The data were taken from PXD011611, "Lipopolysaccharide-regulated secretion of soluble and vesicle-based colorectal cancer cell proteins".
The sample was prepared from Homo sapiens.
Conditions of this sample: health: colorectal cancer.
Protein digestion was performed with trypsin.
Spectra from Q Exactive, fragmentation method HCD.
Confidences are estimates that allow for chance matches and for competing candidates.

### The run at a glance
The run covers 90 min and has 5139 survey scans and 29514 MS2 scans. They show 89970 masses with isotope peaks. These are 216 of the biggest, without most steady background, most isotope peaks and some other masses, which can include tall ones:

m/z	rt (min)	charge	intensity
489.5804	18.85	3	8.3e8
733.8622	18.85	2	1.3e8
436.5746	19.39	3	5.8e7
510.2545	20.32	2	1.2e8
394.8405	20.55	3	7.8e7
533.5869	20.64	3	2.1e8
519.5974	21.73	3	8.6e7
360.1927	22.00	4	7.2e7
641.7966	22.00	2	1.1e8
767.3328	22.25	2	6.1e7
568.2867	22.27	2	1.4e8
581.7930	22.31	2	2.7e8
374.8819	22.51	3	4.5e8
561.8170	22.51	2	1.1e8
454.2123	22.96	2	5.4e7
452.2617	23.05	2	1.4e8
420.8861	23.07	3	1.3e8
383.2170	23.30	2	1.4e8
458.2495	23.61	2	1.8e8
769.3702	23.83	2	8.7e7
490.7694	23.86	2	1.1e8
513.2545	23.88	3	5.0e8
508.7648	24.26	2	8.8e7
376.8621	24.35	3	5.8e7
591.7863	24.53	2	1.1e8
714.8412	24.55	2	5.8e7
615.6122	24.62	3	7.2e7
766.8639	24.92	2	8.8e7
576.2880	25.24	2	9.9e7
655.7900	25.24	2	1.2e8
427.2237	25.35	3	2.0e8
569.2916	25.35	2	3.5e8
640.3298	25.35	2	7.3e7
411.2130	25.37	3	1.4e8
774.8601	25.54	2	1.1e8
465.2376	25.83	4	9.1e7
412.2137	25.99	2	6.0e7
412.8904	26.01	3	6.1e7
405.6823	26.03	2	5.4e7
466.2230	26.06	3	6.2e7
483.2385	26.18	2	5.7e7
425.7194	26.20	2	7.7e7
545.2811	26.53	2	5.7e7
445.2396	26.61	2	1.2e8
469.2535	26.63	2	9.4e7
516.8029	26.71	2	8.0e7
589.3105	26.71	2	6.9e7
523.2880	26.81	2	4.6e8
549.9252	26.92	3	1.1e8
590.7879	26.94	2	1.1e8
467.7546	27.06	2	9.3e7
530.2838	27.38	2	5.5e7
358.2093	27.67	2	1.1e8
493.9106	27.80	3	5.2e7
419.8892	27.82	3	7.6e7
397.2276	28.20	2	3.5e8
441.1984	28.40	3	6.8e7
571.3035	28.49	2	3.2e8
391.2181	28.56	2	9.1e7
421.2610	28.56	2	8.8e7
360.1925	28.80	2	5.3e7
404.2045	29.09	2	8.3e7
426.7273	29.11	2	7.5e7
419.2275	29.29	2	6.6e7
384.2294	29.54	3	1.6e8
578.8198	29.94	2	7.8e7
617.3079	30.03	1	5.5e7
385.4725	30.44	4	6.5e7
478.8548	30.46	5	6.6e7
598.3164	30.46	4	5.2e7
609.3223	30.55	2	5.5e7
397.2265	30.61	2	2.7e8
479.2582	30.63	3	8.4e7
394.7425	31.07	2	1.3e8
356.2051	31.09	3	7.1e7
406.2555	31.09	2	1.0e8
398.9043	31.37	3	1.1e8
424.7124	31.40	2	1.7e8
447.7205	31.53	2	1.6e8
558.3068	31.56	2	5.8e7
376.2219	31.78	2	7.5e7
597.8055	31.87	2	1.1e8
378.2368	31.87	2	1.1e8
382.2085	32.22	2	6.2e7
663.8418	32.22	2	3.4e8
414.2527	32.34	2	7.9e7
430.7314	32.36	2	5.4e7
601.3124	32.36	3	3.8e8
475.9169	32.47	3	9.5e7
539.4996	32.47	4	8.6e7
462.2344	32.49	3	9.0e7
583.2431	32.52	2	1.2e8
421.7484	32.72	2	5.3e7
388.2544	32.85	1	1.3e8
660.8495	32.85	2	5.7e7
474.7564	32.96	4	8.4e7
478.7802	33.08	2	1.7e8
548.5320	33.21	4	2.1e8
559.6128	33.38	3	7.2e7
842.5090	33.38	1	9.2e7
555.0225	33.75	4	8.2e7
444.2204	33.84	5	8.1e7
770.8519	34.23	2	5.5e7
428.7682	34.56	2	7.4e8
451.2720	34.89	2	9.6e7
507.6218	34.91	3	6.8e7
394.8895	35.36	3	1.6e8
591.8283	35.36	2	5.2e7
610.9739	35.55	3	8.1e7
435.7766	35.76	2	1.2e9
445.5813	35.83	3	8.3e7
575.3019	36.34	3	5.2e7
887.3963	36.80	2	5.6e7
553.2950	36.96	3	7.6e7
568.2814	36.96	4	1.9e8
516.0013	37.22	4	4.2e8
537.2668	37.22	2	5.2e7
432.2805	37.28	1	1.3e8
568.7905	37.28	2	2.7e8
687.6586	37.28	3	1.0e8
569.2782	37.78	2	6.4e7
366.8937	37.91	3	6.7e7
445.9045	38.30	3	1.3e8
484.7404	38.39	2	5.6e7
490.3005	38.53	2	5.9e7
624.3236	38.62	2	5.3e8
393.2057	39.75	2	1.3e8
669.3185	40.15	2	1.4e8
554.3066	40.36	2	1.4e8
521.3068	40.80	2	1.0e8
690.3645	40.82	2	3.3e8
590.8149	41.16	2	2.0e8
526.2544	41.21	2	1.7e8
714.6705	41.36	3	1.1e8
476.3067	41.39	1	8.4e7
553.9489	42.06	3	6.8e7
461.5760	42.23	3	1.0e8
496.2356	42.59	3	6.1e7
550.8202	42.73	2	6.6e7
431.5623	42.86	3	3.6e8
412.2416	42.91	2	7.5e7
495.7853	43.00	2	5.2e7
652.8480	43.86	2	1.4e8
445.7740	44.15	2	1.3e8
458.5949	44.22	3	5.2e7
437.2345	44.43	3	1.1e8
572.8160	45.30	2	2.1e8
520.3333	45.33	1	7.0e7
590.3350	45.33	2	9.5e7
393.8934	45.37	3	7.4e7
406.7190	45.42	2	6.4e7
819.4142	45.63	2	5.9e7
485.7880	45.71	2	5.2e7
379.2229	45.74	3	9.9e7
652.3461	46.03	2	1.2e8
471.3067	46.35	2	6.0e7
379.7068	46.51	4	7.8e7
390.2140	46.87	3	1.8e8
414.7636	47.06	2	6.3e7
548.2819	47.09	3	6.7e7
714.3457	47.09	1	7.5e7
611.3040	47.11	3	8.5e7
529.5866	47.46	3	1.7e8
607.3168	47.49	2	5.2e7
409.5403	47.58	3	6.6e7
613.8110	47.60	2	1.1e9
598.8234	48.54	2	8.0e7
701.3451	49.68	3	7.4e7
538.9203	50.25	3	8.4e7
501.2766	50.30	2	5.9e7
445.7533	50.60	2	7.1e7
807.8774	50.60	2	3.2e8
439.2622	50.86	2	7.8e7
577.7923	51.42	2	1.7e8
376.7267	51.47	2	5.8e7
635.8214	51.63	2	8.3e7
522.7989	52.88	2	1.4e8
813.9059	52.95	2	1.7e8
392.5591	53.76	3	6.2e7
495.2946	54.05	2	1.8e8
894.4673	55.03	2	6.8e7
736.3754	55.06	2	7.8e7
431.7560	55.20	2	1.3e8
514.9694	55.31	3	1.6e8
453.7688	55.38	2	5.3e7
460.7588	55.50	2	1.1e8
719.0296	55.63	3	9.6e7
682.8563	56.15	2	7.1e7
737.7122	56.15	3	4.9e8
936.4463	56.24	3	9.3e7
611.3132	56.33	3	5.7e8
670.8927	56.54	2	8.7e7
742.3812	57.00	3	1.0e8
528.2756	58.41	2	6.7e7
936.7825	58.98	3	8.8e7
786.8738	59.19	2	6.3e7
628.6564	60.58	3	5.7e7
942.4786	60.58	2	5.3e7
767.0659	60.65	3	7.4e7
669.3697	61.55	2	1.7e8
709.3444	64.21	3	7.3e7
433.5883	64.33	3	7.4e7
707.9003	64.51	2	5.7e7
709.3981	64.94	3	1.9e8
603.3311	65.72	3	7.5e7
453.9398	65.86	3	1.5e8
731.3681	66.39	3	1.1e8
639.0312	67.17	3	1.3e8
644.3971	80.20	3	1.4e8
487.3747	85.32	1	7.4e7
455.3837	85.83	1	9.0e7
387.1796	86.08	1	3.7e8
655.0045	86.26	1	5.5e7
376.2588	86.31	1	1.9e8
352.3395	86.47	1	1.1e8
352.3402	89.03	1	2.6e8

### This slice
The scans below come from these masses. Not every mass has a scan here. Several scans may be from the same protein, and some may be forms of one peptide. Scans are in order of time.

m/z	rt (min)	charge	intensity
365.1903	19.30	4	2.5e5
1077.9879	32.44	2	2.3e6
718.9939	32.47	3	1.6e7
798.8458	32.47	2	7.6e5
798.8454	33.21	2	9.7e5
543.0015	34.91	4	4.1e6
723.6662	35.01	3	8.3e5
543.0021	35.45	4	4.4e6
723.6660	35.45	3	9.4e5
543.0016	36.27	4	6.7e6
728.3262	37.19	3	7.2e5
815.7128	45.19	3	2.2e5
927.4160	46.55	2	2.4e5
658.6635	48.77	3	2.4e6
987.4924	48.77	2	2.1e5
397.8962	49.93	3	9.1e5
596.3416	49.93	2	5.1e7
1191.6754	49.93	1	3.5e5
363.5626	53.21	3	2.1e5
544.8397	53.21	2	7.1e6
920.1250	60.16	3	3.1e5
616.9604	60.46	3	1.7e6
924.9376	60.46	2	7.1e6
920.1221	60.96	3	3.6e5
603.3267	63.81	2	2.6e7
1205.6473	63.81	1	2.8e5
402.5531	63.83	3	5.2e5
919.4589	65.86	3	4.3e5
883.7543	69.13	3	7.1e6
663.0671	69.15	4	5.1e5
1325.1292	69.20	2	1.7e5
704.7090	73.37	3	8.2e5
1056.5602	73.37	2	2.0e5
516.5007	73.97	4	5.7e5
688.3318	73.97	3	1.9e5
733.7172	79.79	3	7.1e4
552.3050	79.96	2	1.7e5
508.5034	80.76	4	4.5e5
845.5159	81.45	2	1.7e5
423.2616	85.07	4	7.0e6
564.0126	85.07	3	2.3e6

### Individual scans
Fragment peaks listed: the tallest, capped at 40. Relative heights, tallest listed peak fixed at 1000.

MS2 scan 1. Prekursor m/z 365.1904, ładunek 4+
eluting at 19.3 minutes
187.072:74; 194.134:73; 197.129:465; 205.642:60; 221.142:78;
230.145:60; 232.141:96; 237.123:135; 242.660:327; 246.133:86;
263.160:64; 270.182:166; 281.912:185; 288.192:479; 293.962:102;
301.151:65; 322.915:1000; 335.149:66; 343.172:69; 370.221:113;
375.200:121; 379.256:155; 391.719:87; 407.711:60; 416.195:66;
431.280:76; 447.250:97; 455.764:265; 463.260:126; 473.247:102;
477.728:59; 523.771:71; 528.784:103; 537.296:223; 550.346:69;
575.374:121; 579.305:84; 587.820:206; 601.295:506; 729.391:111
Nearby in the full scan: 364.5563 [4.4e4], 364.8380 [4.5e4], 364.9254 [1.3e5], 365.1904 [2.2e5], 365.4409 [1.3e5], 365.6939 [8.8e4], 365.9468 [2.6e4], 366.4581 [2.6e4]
What each peak is:
y2 232.141
y3 375.200
y5 601.295
y5++ 301.151
y6 729.391
y8++ 463.260
Peptide call: M(ox)KQEPVKPEE(me)GR (0.35) / M(ox)KQEPVKPE(me)EGR (0.05)
The doubt is over which residue is modified.
From: Transforming protein RhoA (RHOA, P61586), if the peptide is right

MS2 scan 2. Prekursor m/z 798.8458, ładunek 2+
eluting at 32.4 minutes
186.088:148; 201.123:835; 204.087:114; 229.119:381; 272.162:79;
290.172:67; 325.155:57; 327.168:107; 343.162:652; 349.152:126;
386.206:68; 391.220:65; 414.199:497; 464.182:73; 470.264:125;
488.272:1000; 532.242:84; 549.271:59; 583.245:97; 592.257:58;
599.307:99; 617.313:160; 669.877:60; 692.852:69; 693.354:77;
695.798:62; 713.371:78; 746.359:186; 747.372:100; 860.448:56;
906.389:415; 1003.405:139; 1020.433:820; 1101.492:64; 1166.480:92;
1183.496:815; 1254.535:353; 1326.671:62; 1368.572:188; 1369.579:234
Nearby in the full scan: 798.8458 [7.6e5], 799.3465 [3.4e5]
What each peak is:
y2 290.172
y3 391.220
y4 488.272
y5 617.313
y6 746.359
y7 906.389
y8 1020.433
y9 1183.496
y9++ 592.257
y10 1254.535
y11 1368.572
b2 229.119
b3 343.162
b4 414.199
y2-H2O 272.162
y4-H2O 470.264
y5-H2O 599.307
y8-NH3 1003.405
y9-H2O++ 583.245
b3-H2O 325.155
a2 201.123
a4 386.206
int NA 186.088
int NAY 349.152
y11 isotope 1369.579
Peptide call: DINAYNC(cam)EEPTE(me)K (0.90)
From: Peroxiredoxin-6 (PRDX6, P30041)

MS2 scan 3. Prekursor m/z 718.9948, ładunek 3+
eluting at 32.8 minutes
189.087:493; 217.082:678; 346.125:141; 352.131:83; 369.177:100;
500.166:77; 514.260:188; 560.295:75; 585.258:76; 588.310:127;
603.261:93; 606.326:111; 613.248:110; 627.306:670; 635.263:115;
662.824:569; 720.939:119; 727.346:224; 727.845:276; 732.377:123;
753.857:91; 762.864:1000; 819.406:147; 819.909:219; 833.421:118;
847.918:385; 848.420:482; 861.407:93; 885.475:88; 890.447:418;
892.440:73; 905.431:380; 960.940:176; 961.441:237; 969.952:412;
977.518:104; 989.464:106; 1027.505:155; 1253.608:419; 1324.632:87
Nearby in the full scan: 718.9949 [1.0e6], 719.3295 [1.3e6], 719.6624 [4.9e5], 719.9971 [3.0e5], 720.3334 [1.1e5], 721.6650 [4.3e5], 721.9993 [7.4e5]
What each peak is:
y4 560.295
y6 732.377
y7 833.421
y8 890.447
y9 1027.505
y9++ 514.260
y11 1253.608
y11++ 627.306
y12 1324.632
y12++ 662.824
y13++ 727.346
y14++ 762.864
y15++ 819.406
y16++ 847.918
y17++ 905.431
y18++ 969.952
b2 217.082
b3 346.125
y14-H2O++ 753.857
y18-H2O++ 960.940
y18-NH3++ 961.441
b5-H2O 500.166
b6-H2O 613.248
a2 189.087
int AEAP 369.177
y13++ isotope 727.845
y15++ isotope 819.909
y16++ isotope 848.420
Peptide call: SEEDGLAEAPEHGTTATFHR (0.99)
From: Proprotein convertase subtilisin/kexin type 9 (PCSK9, Q8NBP7)

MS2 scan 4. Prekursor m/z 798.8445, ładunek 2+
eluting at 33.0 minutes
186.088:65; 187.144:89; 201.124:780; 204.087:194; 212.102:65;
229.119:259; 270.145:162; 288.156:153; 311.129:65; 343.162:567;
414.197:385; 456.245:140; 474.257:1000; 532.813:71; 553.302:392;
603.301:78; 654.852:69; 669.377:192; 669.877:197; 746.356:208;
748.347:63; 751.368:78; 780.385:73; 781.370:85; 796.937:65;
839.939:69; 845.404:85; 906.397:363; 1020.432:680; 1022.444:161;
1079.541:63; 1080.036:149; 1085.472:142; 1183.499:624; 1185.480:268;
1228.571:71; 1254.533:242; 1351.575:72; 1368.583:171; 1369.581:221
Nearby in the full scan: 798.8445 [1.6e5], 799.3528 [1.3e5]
The same precursor as scan 2. A modification may sit on another residue here, which would move the fragments between the two sites. Shared peaks include scan 2's b3, b4, y6, y7, y8, y9, y10 and y11.
What each peak is:
y4 474.257
y5 603.301
y6 746.356
y7 906.397
y8 1020.432
y9 1183.499
y10 1254.533
y11 1368.583
b2 229.119
b3 343.162
b4 414.197
y4-H2O 456.245
a2 201.124
int NA 186.088
y11 isotope 1369.581
Peptide call: DINAYNC(cam)E(me)EPTEK (0.85)
From: Peroxiredoxin-6 (PRDX6, P30041)

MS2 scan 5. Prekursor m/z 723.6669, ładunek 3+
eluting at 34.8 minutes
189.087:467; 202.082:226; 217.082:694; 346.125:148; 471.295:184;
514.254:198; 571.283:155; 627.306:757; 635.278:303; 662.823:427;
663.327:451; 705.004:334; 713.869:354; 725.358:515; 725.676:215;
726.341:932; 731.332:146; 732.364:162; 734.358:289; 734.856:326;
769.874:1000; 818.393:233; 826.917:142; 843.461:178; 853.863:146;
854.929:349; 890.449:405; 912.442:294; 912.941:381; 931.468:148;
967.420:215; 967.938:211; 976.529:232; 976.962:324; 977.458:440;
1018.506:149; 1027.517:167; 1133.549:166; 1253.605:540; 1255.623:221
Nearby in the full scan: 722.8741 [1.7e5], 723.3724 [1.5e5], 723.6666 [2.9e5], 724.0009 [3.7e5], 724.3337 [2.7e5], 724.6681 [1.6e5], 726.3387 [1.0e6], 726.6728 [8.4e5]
Against scan 3, this peptide measures about 14.02 Da heavier. Recurring here: that scan's b2, b3, y8, y9, y9++, y11, y11++ and y12++. Shifted by that mass, divided by the ion's charge: scan 3's y13++ to 734.358, y14++ to 769.874, y16++ to 854.929, y17++ to 912.442, y18++ to 976.962.
What each peak is:
y8 890.449
y9 1027.517
y9++ 514.254
y11 1253.605
y11++ 627.306
y12++ 662.823
y13++ 734.358
y14++ 769.874
y16++ 854.929
y17++ 912.442
y18++ 976.962
b2 217.082
b3 346.125
y13-H2O++ 725.358
a2 189.087
y12++ isotope 663.327
y13++ isotope 734.856
y17++ isotope 912.941
y18++ isotope 977.458
Peptide call: SEEDGLAE(me)APEHGTTATFHR (0.90)
From: Proprotein convertase subtilisin/kexin type 9 (PCSK9, Q8NBP7)

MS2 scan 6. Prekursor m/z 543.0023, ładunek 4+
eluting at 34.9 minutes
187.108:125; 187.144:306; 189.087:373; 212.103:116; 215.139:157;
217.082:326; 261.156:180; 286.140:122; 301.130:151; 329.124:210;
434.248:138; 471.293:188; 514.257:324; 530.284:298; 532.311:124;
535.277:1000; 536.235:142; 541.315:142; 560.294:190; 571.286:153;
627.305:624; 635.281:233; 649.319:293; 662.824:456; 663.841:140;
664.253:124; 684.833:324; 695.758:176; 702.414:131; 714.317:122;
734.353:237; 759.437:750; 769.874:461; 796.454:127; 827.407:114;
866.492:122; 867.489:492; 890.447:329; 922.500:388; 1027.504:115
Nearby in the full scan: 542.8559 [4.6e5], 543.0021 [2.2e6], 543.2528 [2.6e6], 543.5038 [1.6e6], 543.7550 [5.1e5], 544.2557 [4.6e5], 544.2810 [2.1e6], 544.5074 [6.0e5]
What each peak is:
y4 560.294
y8 890.447
y9 1027.504
y9++ 514.257
y11++ 627.305
y12++ 662.824
y13++ 734.353
y14++ 769.874
b2 217.082
a2 189.087
int DGL 286.140
Peptide call: SEEDGLAE(me)APEHGTTATFHR (0.40)
From: Proprotein convertase subtilisin/kexin type 9 (PCSK9, Q8NBP7), if the peptide is right

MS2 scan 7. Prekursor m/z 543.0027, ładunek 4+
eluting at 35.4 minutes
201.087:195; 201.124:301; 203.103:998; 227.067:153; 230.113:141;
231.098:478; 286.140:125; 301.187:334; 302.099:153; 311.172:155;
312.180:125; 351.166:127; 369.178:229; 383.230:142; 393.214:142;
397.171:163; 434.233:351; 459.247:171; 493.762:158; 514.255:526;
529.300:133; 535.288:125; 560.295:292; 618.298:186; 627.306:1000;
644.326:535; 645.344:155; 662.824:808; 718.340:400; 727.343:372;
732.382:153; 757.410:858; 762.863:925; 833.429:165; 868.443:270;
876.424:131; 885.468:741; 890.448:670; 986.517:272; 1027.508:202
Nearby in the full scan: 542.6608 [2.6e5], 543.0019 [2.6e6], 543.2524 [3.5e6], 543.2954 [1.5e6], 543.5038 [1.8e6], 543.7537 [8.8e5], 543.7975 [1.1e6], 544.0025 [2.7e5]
Same neutral mass as scan 5, at another charge. A modification may sit on another residue here, which would move the fragments between the two sites. Recurring here: that scan's y8, y9, y9++, y11++ and y12++.
What each peak is:
y2 312.180
y3 459.247
y4 560.295
y6 732.382
y7 833.429
y8 890.448
y9 1027.508
y9++ 514.255
y11++ 627.306
y12++ 662.824
y13++ 727.343
y14++ 762.863
b2 231.098
y11-H2O++ 618.298
y13-H2O++ 718.340
a2 203.103
int AE 201.087
int DGL 286.140
int EDG 302.099
int AEAP 369.178
Peptide call: SE(me)EDGLAEAPEHGTTATFHR (0.85)
From: Proprotein convertase subtilisin/kexin type 9 (PCSK9, Q8NBP7)

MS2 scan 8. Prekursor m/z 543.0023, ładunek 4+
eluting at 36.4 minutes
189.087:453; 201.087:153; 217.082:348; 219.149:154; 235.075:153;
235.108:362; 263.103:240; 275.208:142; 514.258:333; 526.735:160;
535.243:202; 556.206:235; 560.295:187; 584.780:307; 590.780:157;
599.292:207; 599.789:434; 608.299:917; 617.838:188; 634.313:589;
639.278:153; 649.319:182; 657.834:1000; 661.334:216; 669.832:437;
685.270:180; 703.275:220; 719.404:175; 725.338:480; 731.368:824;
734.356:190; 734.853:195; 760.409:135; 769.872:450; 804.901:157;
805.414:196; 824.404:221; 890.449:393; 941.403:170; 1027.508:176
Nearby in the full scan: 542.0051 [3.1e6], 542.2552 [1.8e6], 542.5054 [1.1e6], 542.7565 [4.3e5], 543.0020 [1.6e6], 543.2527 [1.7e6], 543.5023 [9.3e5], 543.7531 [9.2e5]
What each peak is:
y4 560.295
y8 890.449
y9 1027.508
y9++ 514.258
y11++ 634.313
y12++ 669.832
y13++ 734.356
y14++ 769.872
b2 217.082
a2 189.087
y13++ isotope 734.853
Peptide call: SEEDGLAEAPE(me)HGTTATFHR (0.40)
From: Proprotein convertase subtilisin/kexin type 9 (PCSK9, Q8NBP7), if the peptide is right

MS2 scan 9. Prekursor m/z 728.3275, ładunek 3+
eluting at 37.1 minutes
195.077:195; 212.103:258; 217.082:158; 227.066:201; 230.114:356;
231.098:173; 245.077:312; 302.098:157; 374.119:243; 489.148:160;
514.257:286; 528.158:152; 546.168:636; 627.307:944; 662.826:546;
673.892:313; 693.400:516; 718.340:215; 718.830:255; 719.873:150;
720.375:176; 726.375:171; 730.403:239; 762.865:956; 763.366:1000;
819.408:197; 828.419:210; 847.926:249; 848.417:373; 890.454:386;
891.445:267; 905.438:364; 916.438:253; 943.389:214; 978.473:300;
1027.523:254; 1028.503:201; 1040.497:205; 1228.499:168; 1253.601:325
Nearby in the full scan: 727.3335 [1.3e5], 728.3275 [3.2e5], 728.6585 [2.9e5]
What each peak is:
y8 890.454
y9 1027.523
y9++ 514.257
y11 1253.601
y11++ 627.307
y12++ 662.826
y14++ 762.865
y15++ 819.408
y16++ 847.926
y17++ 905.438
b2 245.077
b3 374.119
b4 489.148
b5 546.168
y13-H2O++ 718.340
y13-NH3++ 718.830
b2-H2O 227.066
b5-H2O 528.158
a2 217.082
int EDG 302.098
y14++ isotope 763.366
Peptide call: (fo)-SEEDGLAEAPEHGTTATFHR (0.30) / S(fo)EEDGLAEAPEHGTTATFHR (0.05)
The doubt is over which residue is modified.
From: Proprotein convertase subtilisin/kexin type 9 (PCSK9, Q8NBP7), if the peptide is right

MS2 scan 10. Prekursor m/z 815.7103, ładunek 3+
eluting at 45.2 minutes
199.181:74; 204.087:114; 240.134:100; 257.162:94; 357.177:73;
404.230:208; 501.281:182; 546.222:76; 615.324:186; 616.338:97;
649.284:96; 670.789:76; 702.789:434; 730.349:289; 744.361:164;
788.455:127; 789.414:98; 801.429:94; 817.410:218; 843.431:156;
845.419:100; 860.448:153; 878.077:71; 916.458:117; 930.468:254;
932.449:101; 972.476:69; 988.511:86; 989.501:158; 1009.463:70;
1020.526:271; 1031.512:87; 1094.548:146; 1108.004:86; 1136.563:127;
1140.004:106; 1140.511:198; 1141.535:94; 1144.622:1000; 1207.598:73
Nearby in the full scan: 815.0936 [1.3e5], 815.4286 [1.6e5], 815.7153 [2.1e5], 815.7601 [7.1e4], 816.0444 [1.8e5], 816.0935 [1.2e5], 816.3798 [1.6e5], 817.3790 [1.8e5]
What each peak is:
y3 404.230
y4 501.281
y5 615.324
y6 730.349
y7 843.431
y8 930.468
y9 1031.512
y17++ 1009.463
y19++ 1141.535
Peptide call: YYTM(ox)HLTTLC(cam)NTSLDNPTQR (0.90)
From: ATP synthase mitochondrial F1 complex assembly factor 2 (ATPAF2, Q8N5M1)

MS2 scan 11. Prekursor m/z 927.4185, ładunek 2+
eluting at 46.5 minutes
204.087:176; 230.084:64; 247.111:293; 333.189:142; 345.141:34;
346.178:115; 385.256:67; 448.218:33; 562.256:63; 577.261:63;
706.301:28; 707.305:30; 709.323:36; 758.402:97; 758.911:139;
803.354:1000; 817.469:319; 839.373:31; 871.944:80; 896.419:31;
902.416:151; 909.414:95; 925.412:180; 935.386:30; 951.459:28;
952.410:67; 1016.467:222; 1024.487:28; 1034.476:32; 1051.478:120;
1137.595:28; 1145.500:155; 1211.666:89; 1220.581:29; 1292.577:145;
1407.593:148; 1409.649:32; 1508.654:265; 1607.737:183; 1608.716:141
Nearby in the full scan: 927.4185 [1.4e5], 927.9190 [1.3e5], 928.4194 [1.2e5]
What each peak is:
y3 333.189
y4 448.218
y5 577.261
y6 706.301
y7 803.354
y8 902.416
y9 1016.467
y10 1145.500
y11 1292.577
y12 1407.593
y13 1508.654
y14 1607.737
b2 247.111
b3 346.178
b5 562.256
b6 709.323
b8 952.410
b9 1051.478
b8-NH3 935.386
Peptide call: VM(ox)VTDFENVPEEDGTR (0.99)
From: Proprotein convertase subtilisin/kexin type 9 (PCSK9, Q8NBP7)

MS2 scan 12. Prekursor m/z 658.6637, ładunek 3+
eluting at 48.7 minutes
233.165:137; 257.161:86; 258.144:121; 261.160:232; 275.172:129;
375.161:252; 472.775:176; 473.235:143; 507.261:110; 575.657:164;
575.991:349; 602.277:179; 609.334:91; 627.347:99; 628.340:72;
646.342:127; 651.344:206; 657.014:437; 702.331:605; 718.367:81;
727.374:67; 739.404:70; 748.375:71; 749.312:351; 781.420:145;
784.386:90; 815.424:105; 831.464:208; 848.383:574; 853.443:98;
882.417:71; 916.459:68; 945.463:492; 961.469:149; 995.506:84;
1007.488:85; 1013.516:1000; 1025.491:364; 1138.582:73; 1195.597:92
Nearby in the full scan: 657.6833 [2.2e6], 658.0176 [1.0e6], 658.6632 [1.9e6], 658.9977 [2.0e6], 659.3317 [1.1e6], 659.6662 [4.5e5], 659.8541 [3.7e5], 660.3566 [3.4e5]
What each peak is:
y6 702.331
y7 815.424
y8 916.459
y9 1013.516
y9++ 507.261
b6 602.277
b7 749.312
b7++ 375.161
b8 848.383
b9 961.469
y9-H2O 995.506
b8-CH4SO 784.386
Peptide call: KDGDSVM(ox)VLPTIPEEEAK (0.90)
From: Peroxiredoxin-6 (PRDX6, P30041)

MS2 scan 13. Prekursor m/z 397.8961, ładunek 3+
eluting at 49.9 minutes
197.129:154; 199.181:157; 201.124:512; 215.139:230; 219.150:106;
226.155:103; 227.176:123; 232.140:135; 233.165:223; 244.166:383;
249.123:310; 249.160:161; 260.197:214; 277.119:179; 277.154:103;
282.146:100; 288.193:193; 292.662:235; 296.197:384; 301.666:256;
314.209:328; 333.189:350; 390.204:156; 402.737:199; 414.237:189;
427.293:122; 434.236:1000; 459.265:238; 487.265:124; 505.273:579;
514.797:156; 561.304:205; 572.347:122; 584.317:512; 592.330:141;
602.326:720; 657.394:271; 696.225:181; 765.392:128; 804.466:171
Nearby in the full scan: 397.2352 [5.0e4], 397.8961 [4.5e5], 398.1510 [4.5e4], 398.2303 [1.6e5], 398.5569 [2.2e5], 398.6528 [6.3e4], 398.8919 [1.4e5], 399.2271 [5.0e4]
What each peak is:
y2 232.140
y3 333.189
y4 434.236
y5 505.273
y6 602.326
y6++ 301.666
y7 765.392
b2 201.124
b3 314.209
b4 427.293
y5-H2O 487.265
y6-H2O 584.317
y6-H2O++ 292.662
b3-H2O 296.197
b5-H2O 572.347
int IL-CO 199.181
int IL 227.176
int LY-CO 249.160
int LY 277.154
Peptide call: LSILYPATTGR (0.99)
From: Peroxiredoxin-6 (PRDX6, P30041)

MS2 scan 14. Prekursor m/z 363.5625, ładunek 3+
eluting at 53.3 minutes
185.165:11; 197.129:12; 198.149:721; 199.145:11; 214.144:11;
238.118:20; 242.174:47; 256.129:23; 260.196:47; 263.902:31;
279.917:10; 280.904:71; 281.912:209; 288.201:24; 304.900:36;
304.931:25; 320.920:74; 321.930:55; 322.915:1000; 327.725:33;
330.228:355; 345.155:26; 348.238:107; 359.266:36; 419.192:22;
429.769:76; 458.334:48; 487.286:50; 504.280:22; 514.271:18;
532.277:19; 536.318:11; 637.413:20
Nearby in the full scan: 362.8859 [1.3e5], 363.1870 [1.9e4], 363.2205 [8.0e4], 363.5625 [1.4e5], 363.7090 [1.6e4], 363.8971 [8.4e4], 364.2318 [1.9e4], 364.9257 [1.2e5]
What each peak is:
y2 260.196
y3 359.266
y4 458.334
b5 532.277
b5-H2O 514.271
a5 504.280
Peptide call: LPGTYVVVLK (0.90)
From: Proprotein convertase subtilisin/kexin type 9 (PCSK9, Q8NBP7)

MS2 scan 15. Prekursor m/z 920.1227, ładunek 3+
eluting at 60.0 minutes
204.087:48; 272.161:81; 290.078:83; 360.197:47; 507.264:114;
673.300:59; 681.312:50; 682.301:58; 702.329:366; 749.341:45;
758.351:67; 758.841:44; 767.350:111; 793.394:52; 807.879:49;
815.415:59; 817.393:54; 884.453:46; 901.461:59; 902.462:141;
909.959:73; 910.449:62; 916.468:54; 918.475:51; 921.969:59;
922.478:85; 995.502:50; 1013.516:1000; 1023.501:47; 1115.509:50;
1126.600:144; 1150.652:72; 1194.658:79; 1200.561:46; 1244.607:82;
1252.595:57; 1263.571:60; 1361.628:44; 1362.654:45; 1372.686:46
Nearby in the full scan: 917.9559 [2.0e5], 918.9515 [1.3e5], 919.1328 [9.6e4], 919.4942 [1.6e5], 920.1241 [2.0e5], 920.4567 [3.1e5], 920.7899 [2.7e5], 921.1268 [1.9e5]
What each peak is:
y6 702.329
y7 815.415
y8 916.468
y9 1013.516
y9++ 507.264
y10 1126.600
y12 1372.686
b3 272.161
b11 1200.561
b14++ 767.350
y9-H2O 995.502
b14-H2O++ 758.351
b14-NH3++ 758.841
b15-H2O++ 807.879
int M(ox)VL 360.197
Peptide call: VATPVDW(ox)KDGDSVM(ox)VLPTIPEEEAK (0.35)
From: Peroxiredoxin-6 (PRDX6, P30041), if the peptide is right

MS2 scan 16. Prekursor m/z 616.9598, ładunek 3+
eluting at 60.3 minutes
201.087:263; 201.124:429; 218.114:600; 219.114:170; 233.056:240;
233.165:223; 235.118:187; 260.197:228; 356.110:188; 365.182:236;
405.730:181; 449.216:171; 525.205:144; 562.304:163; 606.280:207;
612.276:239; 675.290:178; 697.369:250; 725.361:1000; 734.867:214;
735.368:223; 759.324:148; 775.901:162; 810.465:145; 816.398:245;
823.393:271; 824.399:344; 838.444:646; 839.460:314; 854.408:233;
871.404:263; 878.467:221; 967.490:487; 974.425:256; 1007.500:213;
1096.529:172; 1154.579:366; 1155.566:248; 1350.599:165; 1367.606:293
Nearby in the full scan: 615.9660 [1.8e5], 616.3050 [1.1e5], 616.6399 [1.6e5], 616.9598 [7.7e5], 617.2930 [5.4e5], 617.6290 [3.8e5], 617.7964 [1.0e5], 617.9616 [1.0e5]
What each peak is:
y2 218.114
y3 365.182
b5 562.304
b6 725.361
b7 838.444
b8 967.490
b9 1096.529
b10++ 606.280
b14++ 816.398
y2-NH3 201.087
b12-H2O 1367.606
a6 697.369
int PHVD 449.216
int PHVDY 612.276
Peptide call: LPHVDYIEEDSSVFAQ (0.99)
From: Proprotein convertase subtilisin/kexin type 9 (PCSK9, Q8NBP7)

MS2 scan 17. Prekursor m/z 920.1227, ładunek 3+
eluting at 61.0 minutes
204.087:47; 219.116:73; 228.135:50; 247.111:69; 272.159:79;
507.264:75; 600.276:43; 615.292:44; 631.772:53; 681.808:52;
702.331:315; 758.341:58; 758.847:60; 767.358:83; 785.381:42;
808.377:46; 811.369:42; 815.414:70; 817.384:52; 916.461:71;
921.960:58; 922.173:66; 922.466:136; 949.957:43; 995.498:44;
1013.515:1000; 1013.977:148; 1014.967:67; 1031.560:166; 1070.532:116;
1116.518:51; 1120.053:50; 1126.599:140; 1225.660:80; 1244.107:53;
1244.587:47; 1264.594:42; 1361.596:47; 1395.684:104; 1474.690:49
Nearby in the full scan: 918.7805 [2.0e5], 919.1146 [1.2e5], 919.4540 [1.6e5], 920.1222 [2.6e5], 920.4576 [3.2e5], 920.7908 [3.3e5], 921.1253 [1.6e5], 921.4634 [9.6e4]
What each peak is:
y6 702.331
y7 815.414
y8 916.461
y9 1013.515
y9++ 507.264
y10 1126.599
y11 1225.660
y22++ 1244.107
b3 272.159
b7 785.381
b14++ 767.358
b17++ 921.960
y9-H2O 995.498
b14-H2O++ 758.341
b14-NH3++ 758.847
b15-NH3++ 808.377
int VM(ox)-CO 219.116
int VM(ox) 247.111
Peptide call: VATPVDW(ox)KDGDSVM(ox)VLPTIPEEEAK (0.35)
From: Peroxiredoxin-6 (PRDX6, P30041), if the peptide is right

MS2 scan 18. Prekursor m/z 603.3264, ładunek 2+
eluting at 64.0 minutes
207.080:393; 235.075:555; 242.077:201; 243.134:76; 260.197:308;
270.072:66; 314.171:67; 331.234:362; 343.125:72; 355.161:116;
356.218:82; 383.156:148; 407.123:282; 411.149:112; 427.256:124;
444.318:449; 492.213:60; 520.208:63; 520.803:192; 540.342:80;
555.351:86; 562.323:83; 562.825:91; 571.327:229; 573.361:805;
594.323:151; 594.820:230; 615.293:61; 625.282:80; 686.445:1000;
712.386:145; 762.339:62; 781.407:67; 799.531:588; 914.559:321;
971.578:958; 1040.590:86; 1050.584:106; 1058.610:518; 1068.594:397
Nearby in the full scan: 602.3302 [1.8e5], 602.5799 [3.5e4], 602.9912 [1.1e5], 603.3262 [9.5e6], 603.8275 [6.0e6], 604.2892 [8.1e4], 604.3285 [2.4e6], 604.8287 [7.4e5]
What each peak is:
y2 260.197
y3 331.234
y4 444.318
y5 573.361
y6 686.445
y7 799.531
y8 914.559
y9 971.578
y10 1058.610
b2 235.075
b4 407.123
b5 520.208
b7 762.339
y5-H2O 555.351
y10-H2O 1040.590
y10-H2O++ 520.803
b4-CH4SO 343.125
a2 207.080
a5 492.213
prec-CH4SO++ 571.327
prec-H2O++ 594.323
int LE 243.134
int ELA 314.171
int LLE 356.218
int LELA 427.256
Peptide call: M(ox)SGDLLELALK (0.99)
From: Proprotein convertase subtilisin/kexin type 9 (PCSK9, Q8NBP7)

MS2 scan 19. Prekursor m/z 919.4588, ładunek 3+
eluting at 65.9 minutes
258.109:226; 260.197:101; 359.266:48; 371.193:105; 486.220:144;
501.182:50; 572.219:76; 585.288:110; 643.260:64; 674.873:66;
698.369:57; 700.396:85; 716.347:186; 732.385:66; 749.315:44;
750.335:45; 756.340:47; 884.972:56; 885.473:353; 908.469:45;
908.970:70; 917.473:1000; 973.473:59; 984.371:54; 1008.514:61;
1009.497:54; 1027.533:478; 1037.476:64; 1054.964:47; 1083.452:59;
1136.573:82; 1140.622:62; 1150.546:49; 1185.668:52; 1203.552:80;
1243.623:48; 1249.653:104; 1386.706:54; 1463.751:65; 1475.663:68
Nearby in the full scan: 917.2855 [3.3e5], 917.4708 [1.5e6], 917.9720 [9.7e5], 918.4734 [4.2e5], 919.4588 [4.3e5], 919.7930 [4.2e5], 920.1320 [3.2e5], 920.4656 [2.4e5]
What each peak is:
y6 716.347
y9 1027.533
y10 1140.622
y12 1386.706
b14-H2O++ 750.335
Peptide call: VATPVDWKDGDSVM(ox)VLPTIPE(me)EEAK (0.10) / VATPVDWKDGDSVM(ox)VLPTIPEE(me)EAK (0.10) / VATPVDWKDGDSVM(ox)VLPTIPEEE(me)AK (0.10)
The doubt is over which residue is modified.
From: Peroxiredoxin-6 (PRDX6, P30041), if the peptide is right

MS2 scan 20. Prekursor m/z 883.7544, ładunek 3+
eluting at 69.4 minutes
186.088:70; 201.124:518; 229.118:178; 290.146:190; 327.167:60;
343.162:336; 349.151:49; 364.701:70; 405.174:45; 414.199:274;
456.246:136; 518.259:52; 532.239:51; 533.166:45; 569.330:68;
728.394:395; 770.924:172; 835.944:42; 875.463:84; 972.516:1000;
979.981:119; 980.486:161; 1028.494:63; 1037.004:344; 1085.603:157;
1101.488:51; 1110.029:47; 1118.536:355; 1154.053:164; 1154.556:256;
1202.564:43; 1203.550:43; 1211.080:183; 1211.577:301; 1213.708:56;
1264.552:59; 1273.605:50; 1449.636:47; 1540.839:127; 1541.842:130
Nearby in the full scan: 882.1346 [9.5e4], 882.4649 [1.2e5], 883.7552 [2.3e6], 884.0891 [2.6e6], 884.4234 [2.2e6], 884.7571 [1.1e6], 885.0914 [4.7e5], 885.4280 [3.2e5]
Against scan 2, the neutral mass is about 1052.56 Da heavier. Recurring here: scan 2's b2, b3 and b4. Shifted by that mass, divided by the ion's charge: that scan's y4 to 1540.839 (y13 here), y9++ to 1118.536 (y18++ here).
What each peak is:
y2 290.146
y3 405.174
y4 518.259
y6 728.394
y6++ 364.701
y7 875.463
y8 972.516
y9 1085.603
y13 1540.839
y13++ 770.924
y16++ 979.981
y17++ 1037.004
y18++ 1118.536
y19++ 1154.053
y20++ 1211.080
b2 229.118
b3 343.162
b4 414.199
y17-NH3++ 1028.494
y18-NH3++ 1110.029
y20-NH3++ 1202.564
a2 201.124
int NA 186.088
int NAY 349.151
int PTEK 456.246
int NC(cam)EE 533.166
int PTEKL 569.330
y16++ isotope 980.486
y19++ isotope 1154.556
y20++ isotope 1211.577
y13 isotope 1541.842
Peptide call: DINAYNC(cam)EEPTEKLPFPIIDDR (0.99)
From: Peroxiredoxin-6 (PRDX6, P30041)

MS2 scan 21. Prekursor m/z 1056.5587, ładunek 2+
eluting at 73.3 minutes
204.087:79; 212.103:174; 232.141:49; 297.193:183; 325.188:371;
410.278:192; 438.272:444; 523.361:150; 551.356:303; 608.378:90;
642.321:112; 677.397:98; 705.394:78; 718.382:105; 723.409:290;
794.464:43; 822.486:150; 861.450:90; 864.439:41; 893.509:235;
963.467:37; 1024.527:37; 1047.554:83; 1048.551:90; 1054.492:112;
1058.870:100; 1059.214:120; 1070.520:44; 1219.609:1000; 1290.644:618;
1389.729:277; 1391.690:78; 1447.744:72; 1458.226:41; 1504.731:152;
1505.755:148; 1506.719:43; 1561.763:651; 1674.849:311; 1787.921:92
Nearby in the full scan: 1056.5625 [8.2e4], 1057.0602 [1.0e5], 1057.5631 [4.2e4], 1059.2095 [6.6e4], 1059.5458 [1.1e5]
What each peak is:
y2 232.141
y7 718.382
y8 861.450
y11 1219.609
y12 1290.644
y14 1504.731
y15 1561.763
y16 1674.849
y17 1787.921
b3 212.103
b4 325.188
b5 438.272
b6 551.356
b7 608.378
b8 723.409
b10 893.509
b8-H2O 705.394
a4 297.193
a5 410.278
a6 523.361
prec-H2O++ 1047.554
Peptide call: PGGLLLGDVAPNFE(me)ANTTVGR (0.90)
From: Peroxiredoxin-6 (PRDX6, P30041)

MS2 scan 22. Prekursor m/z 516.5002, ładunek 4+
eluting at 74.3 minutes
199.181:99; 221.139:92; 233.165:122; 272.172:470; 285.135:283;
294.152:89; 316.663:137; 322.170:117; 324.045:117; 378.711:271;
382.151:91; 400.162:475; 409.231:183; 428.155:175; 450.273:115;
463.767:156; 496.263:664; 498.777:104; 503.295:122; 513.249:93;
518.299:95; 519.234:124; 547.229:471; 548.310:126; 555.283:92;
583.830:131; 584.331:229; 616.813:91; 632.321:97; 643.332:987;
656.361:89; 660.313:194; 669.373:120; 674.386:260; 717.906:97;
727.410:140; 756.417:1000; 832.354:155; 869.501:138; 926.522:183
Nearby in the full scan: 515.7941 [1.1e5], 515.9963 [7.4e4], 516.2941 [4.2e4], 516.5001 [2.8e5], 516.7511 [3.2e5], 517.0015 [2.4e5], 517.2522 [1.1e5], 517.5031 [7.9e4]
What each peak is:
y2 272.172
y3 409.231
y4 496.263
y5 643.332
y5++ 322.170
y6 756.417
y6++ 378.711
y7 869.501
y8 926.522
y8++ 463.767
y14+++ 555.283
b2 285.135
b3 400.162
b4 547.229
b5 660.313
b3-H2O 382.151
a4 519.234
a5 632.321
int HDFL 513.249
Peptide call: FHDFLGDSW(diox)GILFSHPR (0.85)
From: Peroxiredoxin-6 (PRDX6, P30041)

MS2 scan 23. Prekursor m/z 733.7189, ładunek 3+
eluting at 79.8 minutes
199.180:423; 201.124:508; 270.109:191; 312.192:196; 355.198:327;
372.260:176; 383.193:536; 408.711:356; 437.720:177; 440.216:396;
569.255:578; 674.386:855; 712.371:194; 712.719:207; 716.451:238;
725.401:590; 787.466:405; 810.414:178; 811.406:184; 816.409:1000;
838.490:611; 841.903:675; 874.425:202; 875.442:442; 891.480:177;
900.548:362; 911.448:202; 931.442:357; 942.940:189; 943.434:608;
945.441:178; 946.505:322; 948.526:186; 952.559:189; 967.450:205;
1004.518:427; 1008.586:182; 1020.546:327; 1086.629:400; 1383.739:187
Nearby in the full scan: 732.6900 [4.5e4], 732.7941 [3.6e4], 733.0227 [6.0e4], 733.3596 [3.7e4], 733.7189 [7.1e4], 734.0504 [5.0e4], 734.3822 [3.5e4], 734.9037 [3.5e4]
What each peak is: no assignments
Peptide call: no confident match

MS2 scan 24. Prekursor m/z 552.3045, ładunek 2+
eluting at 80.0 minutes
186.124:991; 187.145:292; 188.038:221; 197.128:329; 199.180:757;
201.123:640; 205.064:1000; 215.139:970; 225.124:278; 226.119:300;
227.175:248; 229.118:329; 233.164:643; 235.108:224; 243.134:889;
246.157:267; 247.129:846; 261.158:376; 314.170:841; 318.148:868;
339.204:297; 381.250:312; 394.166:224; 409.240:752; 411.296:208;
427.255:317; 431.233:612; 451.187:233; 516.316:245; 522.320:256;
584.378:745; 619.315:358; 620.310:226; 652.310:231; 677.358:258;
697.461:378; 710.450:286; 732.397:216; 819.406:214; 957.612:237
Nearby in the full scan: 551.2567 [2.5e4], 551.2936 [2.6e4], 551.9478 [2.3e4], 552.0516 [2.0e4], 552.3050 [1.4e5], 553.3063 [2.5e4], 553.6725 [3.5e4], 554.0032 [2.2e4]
What each peak is:
y2 247.129
y3 394.166
y4 451.187
y6 677.358
b2 243.134
b3 314.170
b4 427.255
b7 710.450
y2-H2O 229.118
b2-H2O 225.124
b4-H2O 409.240
b5-H2O 522.320
a2 215.139
int LGM(ox) 318.148
int LAIL 411.296
int LLGM(ox) 431.233
Peptide call: ELAILLGM(ox)LD (0.99)
From: Peroxiredoxin-6 (PRDX6, P30041)

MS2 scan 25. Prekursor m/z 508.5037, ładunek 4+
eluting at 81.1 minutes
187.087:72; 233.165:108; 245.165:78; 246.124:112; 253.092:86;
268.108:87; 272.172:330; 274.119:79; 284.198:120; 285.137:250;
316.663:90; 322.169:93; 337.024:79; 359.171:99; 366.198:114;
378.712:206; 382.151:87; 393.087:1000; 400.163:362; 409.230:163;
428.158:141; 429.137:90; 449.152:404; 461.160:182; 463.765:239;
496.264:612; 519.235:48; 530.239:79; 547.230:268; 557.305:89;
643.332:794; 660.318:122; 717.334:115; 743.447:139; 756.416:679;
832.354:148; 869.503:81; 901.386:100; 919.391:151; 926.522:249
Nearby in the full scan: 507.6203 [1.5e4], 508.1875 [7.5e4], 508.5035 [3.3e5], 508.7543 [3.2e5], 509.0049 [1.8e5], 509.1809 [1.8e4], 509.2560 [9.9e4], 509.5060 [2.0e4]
Against scan 22, the neutral mass is about 31.99 Da lighter. The peaks in common include scan 22's y4, y5, y5++, y6, y6++, y7, y8 and y8++.
What each peak is:
y2 272.172
y3 409.230
y4 496.264
y5 643.332
y5++ 322.169
y6 756.416
y6++ 378.712
y7 869.503
y8 926.522
y8++ 463.765
b2 285.137
b3 400.163
b4 547.230
b4++ 274.119
b5 660.318
b6 717.334
b6++ 359.171
b7 832.354
b8 919.391
b3-H2O 382.151
b8-H2O 901.386
a4 519.235
int HD 253.092
int GIL 284.198
Peptide call: FHDFLGDSWGILFSHPR (0.99)
From: Peroxiredoxin-6 (PRDX6, P30041)

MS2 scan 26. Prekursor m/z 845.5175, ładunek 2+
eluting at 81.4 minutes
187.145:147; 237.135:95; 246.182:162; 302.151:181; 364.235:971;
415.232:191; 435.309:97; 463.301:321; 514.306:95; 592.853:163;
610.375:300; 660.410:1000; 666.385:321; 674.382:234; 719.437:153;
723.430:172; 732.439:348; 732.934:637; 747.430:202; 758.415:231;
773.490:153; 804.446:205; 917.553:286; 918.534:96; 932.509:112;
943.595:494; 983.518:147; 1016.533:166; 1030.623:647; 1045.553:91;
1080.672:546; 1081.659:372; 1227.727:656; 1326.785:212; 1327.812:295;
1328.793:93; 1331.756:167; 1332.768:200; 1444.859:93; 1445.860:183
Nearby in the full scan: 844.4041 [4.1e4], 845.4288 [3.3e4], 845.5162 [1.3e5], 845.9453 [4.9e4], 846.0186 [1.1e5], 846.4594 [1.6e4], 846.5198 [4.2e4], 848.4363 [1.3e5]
What each peak is:
y2 246.182
y6 660.410
y7 773.490
y9 943.595
y10 1080.672
y11 1227.727
y12 1326.785
y13++ 732.439
b3 364.235
b4 463.301
b5 610.375
b6 747.430
b7 804.446
b8 917.553
b9 1030.623
b11++ 592.853
b12 1331.756
b12++ 666.385
b13 1444.859
a4 435.309
a6 719.437
int HV 237.135
int PGF 302.151
int LPGF 415.232
int PGFLV 514.306
b12 isotope 1332.768
Peptide call: ILHVFHGLLPGFLVK (0.99)
From: Proprotein convertase subtilisin/kexin type 9 (PCSK9, Q8NBP7)

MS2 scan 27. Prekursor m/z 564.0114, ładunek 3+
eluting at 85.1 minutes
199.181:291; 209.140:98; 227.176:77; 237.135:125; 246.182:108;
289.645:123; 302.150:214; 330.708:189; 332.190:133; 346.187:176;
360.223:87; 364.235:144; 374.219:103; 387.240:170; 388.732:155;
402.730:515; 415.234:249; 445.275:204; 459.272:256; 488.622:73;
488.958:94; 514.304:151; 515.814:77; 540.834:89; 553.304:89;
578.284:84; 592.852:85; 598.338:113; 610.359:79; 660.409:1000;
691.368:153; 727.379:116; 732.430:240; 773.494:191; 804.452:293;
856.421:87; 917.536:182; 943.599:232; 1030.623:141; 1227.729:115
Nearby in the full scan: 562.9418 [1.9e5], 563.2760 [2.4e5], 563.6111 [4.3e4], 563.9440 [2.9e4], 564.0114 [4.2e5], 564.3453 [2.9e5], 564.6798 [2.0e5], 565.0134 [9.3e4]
The same neutral mass as scan 26, at another charge, but 4 min later. The peaks in common include scan 26's b9, b11++, y2, y6, y7, y9, y11 and y13++.
What each peak is:
y2 246.182
y6 660.409
y6++ 330.708
y7 773.494
y9 943.599
y10++ 540.834
y11 1227.729
y13++ 732.430
y13+++ 488.622
b2 227.176
b3 364.235
b6++ 374.219
b7 804.452
b7++ 402.730
b8 917.536
b8++ 459.272
b9 1030.623
b9++ 515.814
b11++ 592.852
a2 199.181
int HV-CO 209.140
int HV 237.135
int PGF 302.150
int LPGF 415.234
int PGFLV 514.304
y13+++ isotope 488.958
Peptide call: ILHVFHGLLPGFLVK (0.99)
From: Proprotein convertase subtilisin/kexin type 9 (PCSK9, Q8NBP7)

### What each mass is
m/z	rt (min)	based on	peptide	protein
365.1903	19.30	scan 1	M(ox)KQEPVKPEE(me)GR (only a guess)	RHOA, if the peptide is right
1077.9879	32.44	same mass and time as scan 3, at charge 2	SEEDGLAEAPEHGTTATFHR	PCSK9
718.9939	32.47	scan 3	SEEDGLAEAPEHGTTATFHR	PCSK9
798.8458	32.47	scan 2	DINAYNC(cam)EEPTE(me)K	PRDX6
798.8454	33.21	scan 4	DINAYNC(cam)E(me)EPTEK	PRDX6
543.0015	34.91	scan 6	SEEDGLAE(me)APEHGTTATFHR (only a guess)	PCSK9, if the peptide is right
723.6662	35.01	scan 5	SEEDGLAE(me)APEHGTTATFHR	PCSK9
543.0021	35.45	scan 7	SE(me)EDGLAEAPEHGTTATFHR	PCSK9
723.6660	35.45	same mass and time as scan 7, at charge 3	SE(me)EDGLAEAPEHGTTATFHR	PCSK9
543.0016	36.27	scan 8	SEEDGLAEAPE(me)HGTTATFHR (only a guess)	PCSK9, if the peptide is right
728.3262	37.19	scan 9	(fo)-SEEDGLAEAPEHGTTATFHR (only a guess)	PCSK9, if the peptide is right
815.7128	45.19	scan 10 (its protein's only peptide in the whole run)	YYTM(ox)HLTTLC(cam)NTSLDNPTQR	ATPAF2 (rests on one peptide)
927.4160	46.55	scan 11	VM(ox)VTDFENVPEEDGTR	PCSK9
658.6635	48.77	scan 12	KDGDSVM(ox)VLPTIPEEEAK	PRDX6
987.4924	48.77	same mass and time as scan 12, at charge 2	KDGDSVM(ox)VLPTIPEEEAK	PRDX6
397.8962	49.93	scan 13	LSILYPATTGR	PRDX6
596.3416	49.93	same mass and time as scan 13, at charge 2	LSILYPATTGR	PRDX6
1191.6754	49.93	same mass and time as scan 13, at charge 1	LSILYPATTGR	PRDX6
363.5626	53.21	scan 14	LPGTYVVVLK	PCSK9
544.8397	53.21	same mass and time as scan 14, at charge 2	LPGTYVVVLK	PCSK9
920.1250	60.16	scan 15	VATPVDW(ox)KDGDSVM(ox)VLPTIPEEEAK (only a guess)	PRDX6, if the peptide is right
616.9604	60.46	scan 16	LPHVDYIEEDSSVFAQ	PCSK9
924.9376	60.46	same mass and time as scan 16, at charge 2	LPHVDYIEEDSSVFAQ	PCSK9
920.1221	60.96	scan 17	VATPVDW(ox)KDGDSVM(ox)VLPTIPEEEAK (only a guess)	PRDX6, if the peptide is right
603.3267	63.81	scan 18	M(ox)SGDLLELALK	PCSK9
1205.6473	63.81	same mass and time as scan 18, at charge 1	M(ox)SGDLLELALK	PCSK9
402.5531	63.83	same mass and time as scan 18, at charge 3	M(ox)SGDLLELALK	PCSK9
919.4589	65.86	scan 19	VATPVDWKDGDSVM(ox)VLPTIPE(me)EEAK (only a guess)	PRDX6, if the peptide is right
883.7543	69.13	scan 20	DINAYNC(cam)EEPTEKLPFPIIDDR	PRDX6
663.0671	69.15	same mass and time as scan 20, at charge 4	DINAYNC(cam)EEPTEKLPFPIIDDR	PRDX6
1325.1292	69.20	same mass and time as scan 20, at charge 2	DINAYNC(cam)EEPTEKLPFPIIDDR	PRDX6
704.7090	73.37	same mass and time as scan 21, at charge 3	PGGLLLGDVAPNFE(me)ANTTVGR	PRDX6
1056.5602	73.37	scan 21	PGGLLLGDVAPNFE(me)ANTTVGR	PRDX6
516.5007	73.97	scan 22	FHDFLGDSW(diox)GILFSHPR	PRDX6
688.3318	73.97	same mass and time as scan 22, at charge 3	FHDFLGDSW(diox)GILFSHPR	PRDX6
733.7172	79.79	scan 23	unlabelled	-
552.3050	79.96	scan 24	ELAILLGM(ox)LD	PRDX6
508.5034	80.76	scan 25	FHDFLGDSWGILFSHPR	PRDX6
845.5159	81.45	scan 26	ILHVFHGLLPGFLVK	PCSK9
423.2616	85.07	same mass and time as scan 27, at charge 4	ILHVFHGLLPGFLVK	PCSK9
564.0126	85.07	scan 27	ILHVFHGLLPGFLVK	PCSK9

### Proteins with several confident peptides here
- Scans 2, 4, 12, 13, 20, 21, 22, 24 and 25: 7 peptides of Peroxiredoxin-6 (PRDX6, P30041). These scans cover residues 2-22, 25-41, 85-106, 109-118, 145-155 and 182-199 of its 224 residues. Scans 15, 17 and 19 may belong here too.
- Scans 3, 5, 7, 11, 14, 16, 18, 26 and 27: 6 peptides of Proprotein convertase subtilisin/kexin type 9 (PCSK9, Q8NBP7). These scans cover residues 47-66, 74-83, 111-152 and 200-215 of its 692 residues. Scans 6, 8 and 9 may belong here too.